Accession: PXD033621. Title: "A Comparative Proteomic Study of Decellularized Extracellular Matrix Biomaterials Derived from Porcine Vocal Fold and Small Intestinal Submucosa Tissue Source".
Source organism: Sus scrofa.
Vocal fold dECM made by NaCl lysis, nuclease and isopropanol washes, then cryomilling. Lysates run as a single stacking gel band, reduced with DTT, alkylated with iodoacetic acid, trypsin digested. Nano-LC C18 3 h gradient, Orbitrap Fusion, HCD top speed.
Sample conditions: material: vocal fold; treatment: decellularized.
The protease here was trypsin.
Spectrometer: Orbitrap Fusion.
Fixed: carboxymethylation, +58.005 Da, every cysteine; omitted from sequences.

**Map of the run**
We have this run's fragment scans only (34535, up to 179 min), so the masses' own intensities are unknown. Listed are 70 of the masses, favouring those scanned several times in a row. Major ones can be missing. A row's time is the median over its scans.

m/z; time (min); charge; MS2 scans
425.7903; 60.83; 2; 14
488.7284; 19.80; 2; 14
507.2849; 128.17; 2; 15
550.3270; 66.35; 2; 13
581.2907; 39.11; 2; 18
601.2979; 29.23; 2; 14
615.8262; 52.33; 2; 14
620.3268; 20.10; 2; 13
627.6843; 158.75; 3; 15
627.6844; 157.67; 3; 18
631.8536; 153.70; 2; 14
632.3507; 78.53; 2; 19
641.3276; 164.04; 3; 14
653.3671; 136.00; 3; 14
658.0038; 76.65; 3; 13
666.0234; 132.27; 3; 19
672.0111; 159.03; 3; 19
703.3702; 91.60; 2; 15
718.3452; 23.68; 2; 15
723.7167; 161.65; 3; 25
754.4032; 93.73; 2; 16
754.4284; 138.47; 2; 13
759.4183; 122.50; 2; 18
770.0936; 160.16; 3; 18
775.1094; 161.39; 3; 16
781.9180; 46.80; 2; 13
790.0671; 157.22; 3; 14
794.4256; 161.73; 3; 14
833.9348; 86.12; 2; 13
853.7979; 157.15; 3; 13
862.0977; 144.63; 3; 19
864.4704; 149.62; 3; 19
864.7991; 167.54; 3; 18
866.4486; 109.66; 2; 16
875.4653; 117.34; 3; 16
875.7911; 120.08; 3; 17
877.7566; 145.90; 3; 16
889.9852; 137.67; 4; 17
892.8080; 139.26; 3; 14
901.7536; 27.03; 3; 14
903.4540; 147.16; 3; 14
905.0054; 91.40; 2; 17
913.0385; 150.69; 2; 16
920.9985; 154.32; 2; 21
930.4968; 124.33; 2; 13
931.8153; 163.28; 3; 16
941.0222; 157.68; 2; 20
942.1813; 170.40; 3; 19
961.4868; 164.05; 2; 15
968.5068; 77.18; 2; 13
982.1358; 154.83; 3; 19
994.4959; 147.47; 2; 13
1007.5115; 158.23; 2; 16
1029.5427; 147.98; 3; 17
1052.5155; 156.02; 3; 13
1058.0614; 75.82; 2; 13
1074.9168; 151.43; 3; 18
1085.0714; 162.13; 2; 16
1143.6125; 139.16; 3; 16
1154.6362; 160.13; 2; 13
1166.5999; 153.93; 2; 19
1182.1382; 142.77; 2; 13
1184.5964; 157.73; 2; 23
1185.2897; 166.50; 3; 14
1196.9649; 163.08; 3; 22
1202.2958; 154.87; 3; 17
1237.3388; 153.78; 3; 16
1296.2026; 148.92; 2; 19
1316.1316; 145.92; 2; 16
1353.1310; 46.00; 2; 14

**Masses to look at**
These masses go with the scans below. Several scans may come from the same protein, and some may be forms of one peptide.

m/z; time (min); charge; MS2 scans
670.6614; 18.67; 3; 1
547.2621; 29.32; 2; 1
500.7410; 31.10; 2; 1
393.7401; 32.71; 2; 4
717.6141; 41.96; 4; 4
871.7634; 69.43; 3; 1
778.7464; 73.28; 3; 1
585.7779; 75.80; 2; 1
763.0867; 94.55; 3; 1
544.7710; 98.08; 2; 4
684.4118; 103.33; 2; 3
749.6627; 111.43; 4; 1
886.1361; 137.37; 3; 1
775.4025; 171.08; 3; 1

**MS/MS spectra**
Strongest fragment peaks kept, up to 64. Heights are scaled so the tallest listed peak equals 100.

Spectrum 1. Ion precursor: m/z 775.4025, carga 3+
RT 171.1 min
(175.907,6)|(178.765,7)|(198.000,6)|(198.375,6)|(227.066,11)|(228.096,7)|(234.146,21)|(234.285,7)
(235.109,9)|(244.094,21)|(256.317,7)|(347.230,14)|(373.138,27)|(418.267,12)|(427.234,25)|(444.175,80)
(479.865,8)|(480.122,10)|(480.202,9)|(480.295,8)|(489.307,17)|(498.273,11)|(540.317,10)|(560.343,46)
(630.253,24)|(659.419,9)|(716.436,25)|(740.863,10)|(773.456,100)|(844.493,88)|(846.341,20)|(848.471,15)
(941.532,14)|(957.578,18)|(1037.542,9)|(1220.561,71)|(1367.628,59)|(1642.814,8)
Interpreted peaks: 227.066 (b2-18); 234.146 (y2); 235.109 (int(SF)); 244.094 (int(DQ)); 347.230 (y3); 373.138 (b3); 418.267 (y4); 444.175 (b4); 489.307 (y5); 560.343 (y6); 630.253 (b5); 659.419 (y7); 716.436 (y8); 740.863 (b12^2+); 773.456 (y9); 844.493 (y10); 846.341 (b7-18); 957.578 (y11); 1220.561 (b10); 1367.628 (b11)
Candidate: [+42.0106]-SDQAWSFLKDFLAGGVAAAISK
Chance of being right: 0.99
Source protein: ADP/ATP translocase (SLC25A4, A0A4X1VRN7)

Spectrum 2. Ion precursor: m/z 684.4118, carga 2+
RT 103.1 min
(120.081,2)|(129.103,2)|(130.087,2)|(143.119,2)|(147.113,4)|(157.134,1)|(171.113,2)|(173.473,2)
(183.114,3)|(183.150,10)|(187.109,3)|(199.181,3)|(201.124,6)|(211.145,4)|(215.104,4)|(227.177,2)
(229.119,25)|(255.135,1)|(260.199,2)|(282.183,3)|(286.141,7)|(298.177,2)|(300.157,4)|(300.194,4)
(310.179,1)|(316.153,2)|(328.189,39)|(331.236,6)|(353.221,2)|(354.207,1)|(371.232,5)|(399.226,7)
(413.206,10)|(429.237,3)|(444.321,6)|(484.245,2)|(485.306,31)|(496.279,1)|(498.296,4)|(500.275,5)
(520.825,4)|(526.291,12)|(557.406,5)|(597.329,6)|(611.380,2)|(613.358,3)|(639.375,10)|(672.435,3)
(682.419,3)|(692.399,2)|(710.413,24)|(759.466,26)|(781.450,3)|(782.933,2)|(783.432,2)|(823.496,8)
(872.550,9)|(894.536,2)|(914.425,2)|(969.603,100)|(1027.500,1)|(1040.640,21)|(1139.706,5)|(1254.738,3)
Interpreted peaks: 129.103 (y1-18); 130.087 (y1-17); 143.119 (int(VA-28)); 147.113 (y1); 171.113 (int(VA)); 183.150 (int(PI-28)); 187.109 (int(DV-28)); 199.181 (int(II-28)); 201.124 (a2); 211.145 (int(PI)); 215.104 (int(DV)); 227.177 (int(II)); 229.119 (b2); 260.199 (y2); 282.183 (int(API)); 286.141 (int(DVA)); 298.177 (int(PIS)); 300.194 (a3); 310.179 (b3-18); 316.153 (int(ISD)); 328.189 (b3); 331.236 (y3); 371.232 (y7-18^2+); 399.226 (b4); 413.206 (int(PISD)); 429.237 (int(ISDI)); 444.321 (y4); 485.306 (y9^2+); 496.279 (b5); 520.825 (y10^2+); 526.291 (int(PISDI)); 557.406 (y5); 639.375 (int(PISDII)); 672.435 (y6); 759.466 (y7); 872.550 (y8); 969.603 (y9); 1040.640 (y10); 1139.706 (y11); 1254.738 (y12)
Candidate: LDVAPISDIIAIK
Chance of being right: 0.99
Source protein: Electron transfer flavoprotein subunit alpha (A0A480V4D8)

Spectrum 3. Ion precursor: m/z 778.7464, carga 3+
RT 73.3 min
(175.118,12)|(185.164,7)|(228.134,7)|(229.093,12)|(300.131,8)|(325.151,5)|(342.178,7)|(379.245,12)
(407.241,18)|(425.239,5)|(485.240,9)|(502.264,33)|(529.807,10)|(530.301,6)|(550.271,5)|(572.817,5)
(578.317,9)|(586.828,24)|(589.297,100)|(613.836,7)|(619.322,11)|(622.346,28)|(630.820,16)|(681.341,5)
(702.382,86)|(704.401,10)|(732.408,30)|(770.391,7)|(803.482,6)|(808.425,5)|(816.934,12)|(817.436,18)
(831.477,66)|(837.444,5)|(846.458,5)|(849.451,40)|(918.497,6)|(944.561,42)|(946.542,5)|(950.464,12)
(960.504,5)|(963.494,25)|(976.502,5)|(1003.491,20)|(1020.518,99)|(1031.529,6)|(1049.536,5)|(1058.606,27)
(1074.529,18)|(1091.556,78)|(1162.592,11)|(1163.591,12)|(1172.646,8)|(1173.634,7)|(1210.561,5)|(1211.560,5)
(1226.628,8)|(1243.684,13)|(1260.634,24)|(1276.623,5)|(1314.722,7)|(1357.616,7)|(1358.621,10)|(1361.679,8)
Interpreted peaks: 175.118 (y1); 185.164 (a2); 228.134 (int(IN)); 229.093 (int(NN)); 300.131 (int(NNA)); 342.178 (int(INN)); 379.245 (a4); 407.241 (b4); 425.239 (int(PDIV)); 485.240 (y4-17); 502.264 (y4); 529.807 (b10^2+); 578.317 (b11-17^2+); 586.828 (b11^2+); 589.297 (y5); 613.836 (b12-17^2+); 619.322 (b6); 622.346 (b12^2+); 702.382 (y6); 732.408 (b7); 803.482 (a8); 808.425 (b16-17^2+); 816.934 (b16^2+); 817.436 (b16^2+ M+1); 831.477 (b8); 849.451 (y7); 944.561 (b9); 963.494 (y8); 1003.491 (y9-17); 1020.518 (y9); 1058.606 (b10); 1074.529 (y10-17); 1091.556 (y10); 1162.592 (y11); 1163.591 (y11 M+1); 1172.646 (b11); 1243.684 (b12); 1276.623 (y12); 1314.722 (b13)
Candidate: VIGHPDIVINNAAGNFISPTER
Chance of being right: 0.99
Source protein: a variant or close relative of 2,4-dienoyl-CoA reductase [(3E)-enoyl-CoA-producing], mitochondrial (DECR, Q6XGY2)
Likely interfering peptide: VPTPNVSVVDLTCR (2+, m/z 779.40): 550.271 (y4); 950.464 (y8); 1049.536 (y9); 1260.634 (y11); 1361.679 (y12)

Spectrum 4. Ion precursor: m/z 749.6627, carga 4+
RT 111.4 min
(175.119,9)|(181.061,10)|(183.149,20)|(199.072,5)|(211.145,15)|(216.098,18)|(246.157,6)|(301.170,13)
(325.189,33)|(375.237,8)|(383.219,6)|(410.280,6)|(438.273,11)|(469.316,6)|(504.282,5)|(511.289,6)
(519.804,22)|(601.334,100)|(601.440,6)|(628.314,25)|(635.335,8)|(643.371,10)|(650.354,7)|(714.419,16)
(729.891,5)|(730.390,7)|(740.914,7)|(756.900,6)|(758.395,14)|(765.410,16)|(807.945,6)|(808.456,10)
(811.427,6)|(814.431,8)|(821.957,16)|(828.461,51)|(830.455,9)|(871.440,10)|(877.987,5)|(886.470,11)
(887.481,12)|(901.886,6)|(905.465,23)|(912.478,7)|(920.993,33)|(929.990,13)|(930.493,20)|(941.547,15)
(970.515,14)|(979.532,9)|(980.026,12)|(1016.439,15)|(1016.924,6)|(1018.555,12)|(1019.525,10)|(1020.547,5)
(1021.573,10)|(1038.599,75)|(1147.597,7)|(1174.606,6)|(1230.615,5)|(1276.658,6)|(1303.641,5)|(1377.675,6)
Interpreted peaks: 175.119 (y1); 183.149 (int(PL-28)); 211.145 (int(PL)); 301.170 (y5^2+); 325.189 (int(PLN)); 375.237 (y3); 438.273 (int(PLNL)); 469.316 (b4); 504.282 (y4); 511.289 (y9-17^2+); 519.804 (y9^2+); 601.334 (y5); 635.335 (y17^3+); 714.419 (y6); 729.891 (b12^2+); 730.390 (b12^2+ M+1); 756.900 (b13-17^2+); 765.410 (b13^2+); 811.427 (y7-17); 821.957 (b14^2+); 828.461 (y7); 886.470 (b15^2+); 920.993 (b16-18^2+); 929.990 (b16^2+); 930.493 (b16^2+ M+1); 941.547 (y8); 970.515 (b17-18^2+); 979.532 (b17^2+); 980.026 (b17^2+ M+1); 1021.573 (y9-17); 1038.599 (y9)
Candidate: LNKLSFLYLDHNALESVPLNLPESLR
Chance of being right: 0.99
Source protein: Mimecan (OGN, A0A8D0X3E2)

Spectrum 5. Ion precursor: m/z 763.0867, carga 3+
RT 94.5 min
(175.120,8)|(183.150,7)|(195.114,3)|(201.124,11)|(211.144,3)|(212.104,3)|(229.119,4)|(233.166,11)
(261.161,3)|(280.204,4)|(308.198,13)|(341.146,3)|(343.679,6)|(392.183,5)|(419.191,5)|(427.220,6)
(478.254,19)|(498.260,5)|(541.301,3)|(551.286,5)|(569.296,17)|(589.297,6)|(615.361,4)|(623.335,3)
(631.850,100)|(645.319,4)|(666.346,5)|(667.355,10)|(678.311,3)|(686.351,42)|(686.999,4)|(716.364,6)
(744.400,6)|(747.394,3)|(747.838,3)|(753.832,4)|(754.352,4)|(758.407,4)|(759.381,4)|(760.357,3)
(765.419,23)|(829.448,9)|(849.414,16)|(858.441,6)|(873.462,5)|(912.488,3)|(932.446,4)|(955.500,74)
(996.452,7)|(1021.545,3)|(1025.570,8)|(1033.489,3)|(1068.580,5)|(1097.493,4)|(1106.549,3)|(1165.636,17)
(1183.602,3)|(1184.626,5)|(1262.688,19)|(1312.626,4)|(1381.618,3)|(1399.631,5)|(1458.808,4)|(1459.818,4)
Interpreted peaks: 175.120 (y1); 183.150 (int(IP-28)); 195.114 (int(PP)); 201.124 (int(LS)); 211.144 (int(IP)); 212.104 (int(PN)); 233.166 (a2); 261.161 (b2); 308.198 (int(PPI)); 341.146 (int(PNE)); 427.220 (int(PLSE)); 478.254 (y8^2+); 498.260 (int(PLSEA)); 551.286 (int(PIPNE)); 569.296 (int(PLSEAA)); 615.361 (y5); 623.335 (y11-17^2+); 631.850 (y11^2+); 744.400 (y6); 758.407 (b7); 765.419 (y14^2+); 829.448 (b8); 858.441 (y7); 955.500 (y8); 1025.570 (b10); 1068.580 (y9); 1165.636 (y10); 1262.688 (y11); 1458.808 (y13); 1459.818 (y13 M+1)
Candidate: FIPLSEAAPVPPIPNEQQLAR
Chance of being right: 0.99
Source protein: COP9 signalosome complex subunit 8 (A0A8D1RF58)

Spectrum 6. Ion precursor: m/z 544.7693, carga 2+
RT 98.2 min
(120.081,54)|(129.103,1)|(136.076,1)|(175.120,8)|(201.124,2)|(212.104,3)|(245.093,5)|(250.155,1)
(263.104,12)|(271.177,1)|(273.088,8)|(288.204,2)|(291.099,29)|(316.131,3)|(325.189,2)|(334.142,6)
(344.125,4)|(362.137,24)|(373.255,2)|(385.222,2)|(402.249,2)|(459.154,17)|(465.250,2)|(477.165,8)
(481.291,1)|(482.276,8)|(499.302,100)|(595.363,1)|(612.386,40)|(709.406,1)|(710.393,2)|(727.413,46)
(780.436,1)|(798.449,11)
Interpreted peaks: 120.081 (F immonium); 175.120 (y1); 212.104 (int(PN)); 250.155 (y4^2+); 263.104 (a2); 271.177 (y2-17); 273.088 (b2-18); 288.204 (y2); 291.099 (b2); 325.189 (int(IPN)); 334.142 (a3); 344.125 (b3-18); 362.137 (b3); 385.222 (y3-17); 402.249 (y3); 459.154 (b4-18); 477.165 (b4); 481.291 (y4-18); 482.276 (y4-17); 499.302 (y4); 595.363 (y5-17); 612.386 (y5); 709.406 (y6-18); 710.393 (y6-17); 727.413 (y6); 780.436 (y7-18); 798.449 (y7)
Candidate: [+27.9949]-DFADIPNLR
Chance of being right: 0.90
Source protein: Mimecan (OGN, A0A8D0X3E2)

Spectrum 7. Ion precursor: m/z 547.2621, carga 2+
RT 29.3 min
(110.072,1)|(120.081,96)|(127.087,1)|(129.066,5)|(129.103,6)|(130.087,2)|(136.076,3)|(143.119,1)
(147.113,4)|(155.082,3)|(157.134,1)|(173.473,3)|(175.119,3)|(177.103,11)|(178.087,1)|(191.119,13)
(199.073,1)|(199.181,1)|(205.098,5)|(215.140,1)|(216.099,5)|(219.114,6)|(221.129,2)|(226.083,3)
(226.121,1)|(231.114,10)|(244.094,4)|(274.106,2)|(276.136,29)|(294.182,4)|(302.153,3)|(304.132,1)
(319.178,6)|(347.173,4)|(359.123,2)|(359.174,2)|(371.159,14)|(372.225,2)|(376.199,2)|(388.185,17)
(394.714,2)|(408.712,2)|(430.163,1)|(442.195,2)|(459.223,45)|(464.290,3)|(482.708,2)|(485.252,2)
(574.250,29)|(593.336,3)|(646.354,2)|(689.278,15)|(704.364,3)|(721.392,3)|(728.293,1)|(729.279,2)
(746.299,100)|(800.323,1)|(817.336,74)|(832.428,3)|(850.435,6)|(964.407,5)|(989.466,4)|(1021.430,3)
Interpreted peaks: 120.081 (F immonium); 129.103 (y1-18); 130.087 (y1-17); 147.113 (y1); 216.099 (a2); 226.083 (b2-18); 244.094 (b2); 294.182 (y2); 464.290 (y4); 593.336 (y5); 704.364 (y6-17); 721.392 (y6); 832.428 (y7-18); 850.435 (y7)
Candidate: NEEQEGLFK
Chance of being right: 0.99
Source protein: Mucin 5B, oligomeric mucus/gel-forming (MUC5B, A0A8W4FBP7)

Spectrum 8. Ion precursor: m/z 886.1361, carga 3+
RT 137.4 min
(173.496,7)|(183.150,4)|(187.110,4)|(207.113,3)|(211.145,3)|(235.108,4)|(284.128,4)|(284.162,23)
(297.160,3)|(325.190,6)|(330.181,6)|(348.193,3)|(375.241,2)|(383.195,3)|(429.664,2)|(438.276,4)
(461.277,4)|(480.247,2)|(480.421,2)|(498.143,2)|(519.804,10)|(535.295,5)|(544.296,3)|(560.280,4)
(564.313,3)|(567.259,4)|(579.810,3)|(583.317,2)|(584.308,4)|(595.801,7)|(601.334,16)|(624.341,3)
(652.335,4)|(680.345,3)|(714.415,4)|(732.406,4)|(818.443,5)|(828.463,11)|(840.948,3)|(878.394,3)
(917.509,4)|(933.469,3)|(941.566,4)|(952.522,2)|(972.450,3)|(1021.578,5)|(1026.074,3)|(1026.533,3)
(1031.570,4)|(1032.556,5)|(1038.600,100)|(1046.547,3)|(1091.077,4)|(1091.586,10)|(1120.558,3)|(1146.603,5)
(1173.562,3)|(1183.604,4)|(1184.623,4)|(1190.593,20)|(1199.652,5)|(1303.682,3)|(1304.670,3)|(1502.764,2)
Compared with scan 4, this peptide measures about 339.24 Da lighter. The peaks in common include scan 4's y3, y5, y6, y7, y9 and y9^2+. Shifted by that mass, divided by the ion's charge: scan 4's b12^2+ to 560.280 (b9^2+ here), b13^2+ to 595.801 (b10^2+ here), b14^2+ to 652.335 (b11^2+ here).
Interpreted peaks: 183.150 (int(PL-28)); 187.110 (int(SV)); 207.113 (int(SF-28)); 211.145 (int(PL)); 235.108 (int(SF)); 284.162 (int(SVP)); 325.190 (int(PLN)); 330.181 (b3-18); 348.193 (b3); 375.241 (y3); 438.276 (int(PLNL)); 461.277 (b4); 519.804 (y9^2+); 560.280 (b9^2+); 583.317 (y5-18); 584.308 (y5-17); 595.801 (b10^2+); 601.334 (y5); 624.341 (b5); 652.335 (b11^2+); 714.415 (y6); 828.463 (y7); 1021.578 (y9-17); 1038.600 (y9); 1146.603 (y20-17^2+); 1173.562 (b10-17); 1190.593 (b10); 1303.682 (b11)
Candidate: LSFLYLDH[+15.9949]NALESVPLNLPESLR
Chance of being right: 0.70
Source protein: Mimecan (OGN, A0A8D0X3E2), if the peptide is right

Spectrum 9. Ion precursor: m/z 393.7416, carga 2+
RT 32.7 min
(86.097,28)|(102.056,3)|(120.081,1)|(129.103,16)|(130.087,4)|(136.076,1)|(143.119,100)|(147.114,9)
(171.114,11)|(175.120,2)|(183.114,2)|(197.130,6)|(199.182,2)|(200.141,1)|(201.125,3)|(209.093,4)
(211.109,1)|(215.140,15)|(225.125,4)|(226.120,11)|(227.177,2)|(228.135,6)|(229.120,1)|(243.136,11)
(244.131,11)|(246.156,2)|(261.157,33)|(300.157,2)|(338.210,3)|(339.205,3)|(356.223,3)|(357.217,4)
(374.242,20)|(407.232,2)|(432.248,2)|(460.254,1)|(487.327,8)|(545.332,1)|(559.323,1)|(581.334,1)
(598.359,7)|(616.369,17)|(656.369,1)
Interpreted peaks: 86.097 (L/I immonium); 102.056 (E immonium); 129.103 (y1-18); 130.087 (y1-17); 143.119 (a2); 147.114 (y1); 171.114 (b2); 199.182 (int(IL-28)); 200.141 (int(LN-28)); 215.140 (int(IE-28)); 225.125 (int(IE-18)); 227.177 (int(IL)); 228.135 (int(LN)); 243.136 (int(IE)); 244.131 (y2-17); 261.157 (y2); 300.157 (b3); 356.223 (y6-18^2+); 357.217 (y3-17); 374.242 (y3); 487.327 (y4); 598.359 (y5-18); 616.369 (y5)
Candidate: GIEILNK
Chance of being right: 0.90
Source protein: Inter-alpha-trypsin inhibitor heavy chain H1 (ITIH1, Q29052)

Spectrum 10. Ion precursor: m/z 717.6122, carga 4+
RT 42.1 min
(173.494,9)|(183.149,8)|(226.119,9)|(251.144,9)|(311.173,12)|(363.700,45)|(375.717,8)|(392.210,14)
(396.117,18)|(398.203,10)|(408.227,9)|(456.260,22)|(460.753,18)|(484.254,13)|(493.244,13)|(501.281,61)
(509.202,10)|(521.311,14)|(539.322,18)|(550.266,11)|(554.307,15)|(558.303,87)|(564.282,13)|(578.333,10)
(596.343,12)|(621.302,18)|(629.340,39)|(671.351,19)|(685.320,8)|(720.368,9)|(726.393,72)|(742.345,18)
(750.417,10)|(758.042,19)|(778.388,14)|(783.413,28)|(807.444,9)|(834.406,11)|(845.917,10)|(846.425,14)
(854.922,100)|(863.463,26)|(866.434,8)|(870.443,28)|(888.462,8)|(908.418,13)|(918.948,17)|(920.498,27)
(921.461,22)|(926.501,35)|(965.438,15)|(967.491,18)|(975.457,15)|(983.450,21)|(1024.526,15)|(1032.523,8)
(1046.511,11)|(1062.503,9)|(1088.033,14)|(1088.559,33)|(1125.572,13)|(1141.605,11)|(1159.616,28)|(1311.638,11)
Interpreted peaks: 311.173 (a3); 363.700 (y6-18^2+); 726.393 (y6-18); 1062.503 (b9-17); 1141.605 (y10-18); 1159.616 (y10)
Candidate: [-17.0265]-QVQQELQELEMQIQQLSSELQAQR
Chance of being right: 0.25
Source protein: SFI1 centrin binding protein (SFI1, A0A4X1V4X7), if the peptide is right

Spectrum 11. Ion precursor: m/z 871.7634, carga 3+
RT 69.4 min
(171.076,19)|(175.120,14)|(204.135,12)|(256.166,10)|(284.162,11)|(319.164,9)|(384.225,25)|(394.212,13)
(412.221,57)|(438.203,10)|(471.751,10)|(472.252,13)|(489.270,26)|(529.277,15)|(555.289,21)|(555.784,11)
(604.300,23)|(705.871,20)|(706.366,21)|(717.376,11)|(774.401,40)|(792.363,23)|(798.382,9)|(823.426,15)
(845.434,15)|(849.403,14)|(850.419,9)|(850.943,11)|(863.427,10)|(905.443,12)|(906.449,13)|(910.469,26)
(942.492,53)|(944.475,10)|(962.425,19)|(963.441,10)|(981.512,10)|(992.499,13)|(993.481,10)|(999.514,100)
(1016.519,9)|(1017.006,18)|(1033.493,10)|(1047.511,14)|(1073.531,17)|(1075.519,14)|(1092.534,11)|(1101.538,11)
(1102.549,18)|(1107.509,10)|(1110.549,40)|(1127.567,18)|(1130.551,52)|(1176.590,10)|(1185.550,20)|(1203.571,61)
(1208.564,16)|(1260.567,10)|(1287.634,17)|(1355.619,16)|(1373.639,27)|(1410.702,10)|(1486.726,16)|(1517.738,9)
Interpreted peaks: 171.076 (int(P[+15.9949]G)); 204.135 (y2); 284.162 (int(GLP[+15.9949])); 319.164 (y3); 384.225 (a5); 394.212 (b5-18); 412.221 (b5); 438.203 (int(P[+15.9949]GPP[+15.9949]G)); 471.751 (y10^2+); 489.270 (y5); 555.289 (y12-18^2+); 555.784 (y12-17^2+); 604.300 (y6); 705.871 (y15^2+); 706.366 (y15^2+ M+1); 717.376 (y7); 774.401 (y8); 845.434 (y9); 849.403 (b10); 942.492 (y10); 981.512 (y11-18); 999.514 (y11); 1016.519 (y22^2+); 1092.534 (y24-18^2+); 1101.538 (y24^2+); 1110.549 (y12-17); 1127.567 (y12); 1185.550 (b14-18); 1203.571 (b14); 1355.619 (b16-18); 1373.639 (b16); 1410.702 (y15); 1486.726 (b17)
Candidate: GPSGLP[+15.9949]GPP[+15.9949]GPP[+15.9949]GSP[+15.9949]GIQGPAGLDGLDGK
Chance of being right: 0.60
Source protein: Collagen alpha-1(XVI) chain (A0A480HPV2), if the peptide is right

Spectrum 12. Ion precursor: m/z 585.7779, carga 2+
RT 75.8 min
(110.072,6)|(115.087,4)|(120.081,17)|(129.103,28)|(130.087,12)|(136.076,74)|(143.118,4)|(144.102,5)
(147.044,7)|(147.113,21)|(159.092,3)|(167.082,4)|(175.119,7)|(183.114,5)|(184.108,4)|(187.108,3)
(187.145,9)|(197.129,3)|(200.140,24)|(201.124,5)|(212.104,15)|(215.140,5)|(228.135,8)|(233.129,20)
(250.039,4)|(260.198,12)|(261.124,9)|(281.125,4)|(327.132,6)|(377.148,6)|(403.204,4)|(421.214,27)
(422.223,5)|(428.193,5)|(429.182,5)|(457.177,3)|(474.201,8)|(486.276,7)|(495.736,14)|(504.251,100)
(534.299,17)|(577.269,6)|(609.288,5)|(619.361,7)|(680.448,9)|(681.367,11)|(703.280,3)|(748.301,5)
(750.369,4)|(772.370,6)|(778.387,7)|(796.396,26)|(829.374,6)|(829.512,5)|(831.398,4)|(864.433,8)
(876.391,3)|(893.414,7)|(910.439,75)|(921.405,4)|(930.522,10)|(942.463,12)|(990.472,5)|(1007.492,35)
Interpreted peaks: 120.081 (F immonium); 129.103 (y1-18); 130.087 (y1-17); 136.076 (Y immonium); 147.113 (y1); 184.108 (int(PN-28)); 212.104 (int(PN)); 233.129 (a2); 260.198 (y2); 261.124 (b2); 327.132 (int(PNS[+27.9949])); 377.148 (int(NS[+27.9949]F)); 403.204 (y3-18); 421.214 (y3); 474.201 (int(PNS[+27.9949]F)); 495.736 (y8-17^2+); 504.251 (y8^2+); 534.299 (y4); 577.269 (p-17^2+); 681.367 (y5); 748.301 (int(PNS[+27.9949]FIC)); 778.387 (y6-18); 796.396 (y6); 893.414 (y7-17); 910.439 (y7); 990.472 (y8-17); 1007.492 (y8)
Candidate: YPNS[+27.9949]FICLK
Chance of being right: 0.90
Source protein: Mimecan (OGN, A0A8D0X3E2)

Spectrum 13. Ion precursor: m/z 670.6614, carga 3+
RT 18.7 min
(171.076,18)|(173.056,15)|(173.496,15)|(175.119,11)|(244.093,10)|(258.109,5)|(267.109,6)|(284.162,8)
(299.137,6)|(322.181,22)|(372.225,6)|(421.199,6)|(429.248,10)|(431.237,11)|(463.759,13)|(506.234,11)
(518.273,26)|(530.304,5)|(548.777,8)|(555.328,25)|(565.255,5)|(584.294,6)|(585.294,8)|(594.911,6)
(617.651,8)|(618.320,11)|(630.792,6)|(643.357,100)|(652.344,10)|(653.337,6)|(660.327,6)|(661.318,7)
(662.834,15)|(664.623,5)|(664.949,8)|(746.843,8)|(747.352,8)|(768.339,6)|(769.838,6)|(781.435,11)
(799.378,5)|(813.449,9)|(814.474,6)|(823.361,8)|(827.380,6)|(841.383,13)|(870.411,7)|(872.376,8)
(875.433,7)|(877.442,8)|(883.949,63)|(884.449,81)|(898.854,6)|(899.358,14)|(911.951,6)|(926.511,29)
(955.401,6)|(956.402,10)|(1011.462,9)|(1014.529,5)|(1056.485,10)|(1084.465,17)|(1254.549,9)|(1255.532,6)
Interpreted peaks: 173.056 (b2); 175.119 (y1); 244.093 (b3); 258.109 (int(P[+15.9949]GS)); 284.162 (int(P[+15.9949]GL)); 299.137 (int(P[+15.9949]GQ)); 322.181 (y6^2+); 463.759 (y9^2+); 530.304 (y5); 643.357 (y6); 799.378 (a9); 813.449 (y8); 827.380 (b9); 875.433 (y18-17^2+); 883.949 (y18^2+); 884.449 (y18^2+ M+1); 926.511 (y9); 1084.465 (b12); 1254.549 (b14)
Candidate: DGAP[+15.9949]GRP[+15.9949]GSP[+15.9949]GSP[+15.9949]GLP[+15.9949]GQIGR
Chance of being right: 0.35
Source protein: Collagen alpha-1(XVI) chain (A0A480HPV2), if the peptide is right

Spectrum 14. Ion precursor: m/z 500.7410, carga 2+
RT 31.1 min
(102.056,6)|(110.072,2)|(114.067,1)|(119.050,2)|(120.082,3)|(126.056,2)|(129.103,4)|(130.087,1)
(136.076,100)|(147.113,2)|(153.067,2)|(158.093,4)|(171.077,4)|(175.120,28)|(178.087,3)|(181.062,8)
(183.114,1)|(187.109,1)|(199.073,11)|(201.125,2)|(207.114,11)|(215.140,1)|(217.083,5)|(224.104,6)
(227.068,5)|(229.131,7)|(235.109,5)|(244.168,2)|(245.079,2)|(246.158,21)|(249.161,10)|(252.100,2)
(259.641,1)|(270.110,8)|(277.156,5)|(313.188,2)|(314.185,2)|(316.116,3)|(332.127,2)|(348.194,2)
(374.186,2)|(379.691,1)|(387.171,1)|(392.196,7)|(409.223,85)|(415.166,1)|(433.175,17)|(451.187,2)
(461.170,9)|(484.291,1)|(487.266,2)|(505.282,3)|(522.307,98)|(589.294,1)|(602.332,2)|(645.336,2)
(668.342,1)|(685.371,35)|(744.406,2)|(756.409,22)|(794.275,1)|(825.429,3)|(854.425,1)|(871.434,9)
Interpreted peaks: 102.056 (a1); 136.076 (Y immonium); 158.093 (y1-17); 175.120 (y1); 207.114 (int(AY-28)); 217.083 (a2); 227.068 (b2-18); 229.131 (y2-17); 235.109 (int(AY)); 245.079 (b2); 246.158 (y2); 249.161 (int(YL-28)); 277.156 (int(YL)); 316.116 (b3); 348.194 (int(AYL)); 392.196 (y3-17); 409.223 (y3); 461.170 (b4-18); 505.282 (y4-17); 522.307 (y4); 668.342 (y5-17); 685.371 (y5); 756.409 (y6); 871.434 (y7)
Candidate: ES[+27.9949]AYLYAR
Chance of being right: 0.60
Could also be: [+27.9949]-ESAYLYAR, 0.30
Too few site-determining ions to place the modification firmly.
Source protein: Mimecan (OGN, A0A8D0X3E2)

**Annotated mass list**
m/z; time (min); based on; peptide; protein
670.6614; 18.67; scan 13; DGAP[+15.9949]GRP[+15.9949]GSP[+15.9949]GSP[+15.9949]GLP[+15.9949]GQIGR (only a guess); Collagen alpha-1(XVI) chain (A0A480HPV2), if the peptide is right
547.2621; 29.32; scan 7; NEEQEGLFK; MUC5B
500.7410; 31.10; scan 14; ES[+27.9949]AYLYAR (site uncertain); OGN
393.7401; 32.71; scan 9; GIEILNK; ITIH1
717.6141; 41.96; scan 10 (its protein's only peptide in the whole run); [-17.0265]-QVQQELQELEMQIQQLSSELQAQR (only a guess); SFI1, if the peptide is right (rests on one peptide)
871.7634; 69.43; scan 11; GPSGLP[+15.9949]GPP[+15.9949]GPP[+15.9949]GSP[+15.9949]GIQGPAGLDGLDGK (uncertain); Collagen alpha-1(XVI) chain (A0A480HPV2), if the peptide is right
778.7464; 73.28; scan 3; VIGHPDIVINNAAGNFISPTER; a variant or close relative of DECR
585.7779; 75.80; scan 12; YPNS[+27.9949]FICLK; OGN
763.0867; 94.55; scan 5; FIPLSEAAPVPPIPNEQQLAR; COP9 signalosome complex subunit 8 (A0A8D1RF58)
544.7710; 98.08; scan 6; [+27.9949]-DFADIPNLR; OGN
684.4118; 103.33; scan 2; LDVAPISDIIAIK; Electron transfer flavoprotein subunit alpha (A0A480V4D8)
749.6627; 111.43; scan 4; LNKLSFLYLDHNALESVPLNLPESLR; OGN
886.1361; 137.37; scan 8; LSFLYLDH[+15.9949]NALESVPLNLPESLR (uncertain); OGN, if the peptide is right
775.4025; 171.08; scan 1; [+42.0106]-SDQAWSFLKDFLAGGVAAAISK; SLC25A4

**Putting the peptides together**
- Scans 4, 6, 12 and 14: 4 peptides of Mimecan (OGN, A0A8D0X3E2). These scans cover residues 120-127, 138-146, 212-237 and 282-290 of its 298 residues. Scan 8 may belong here too.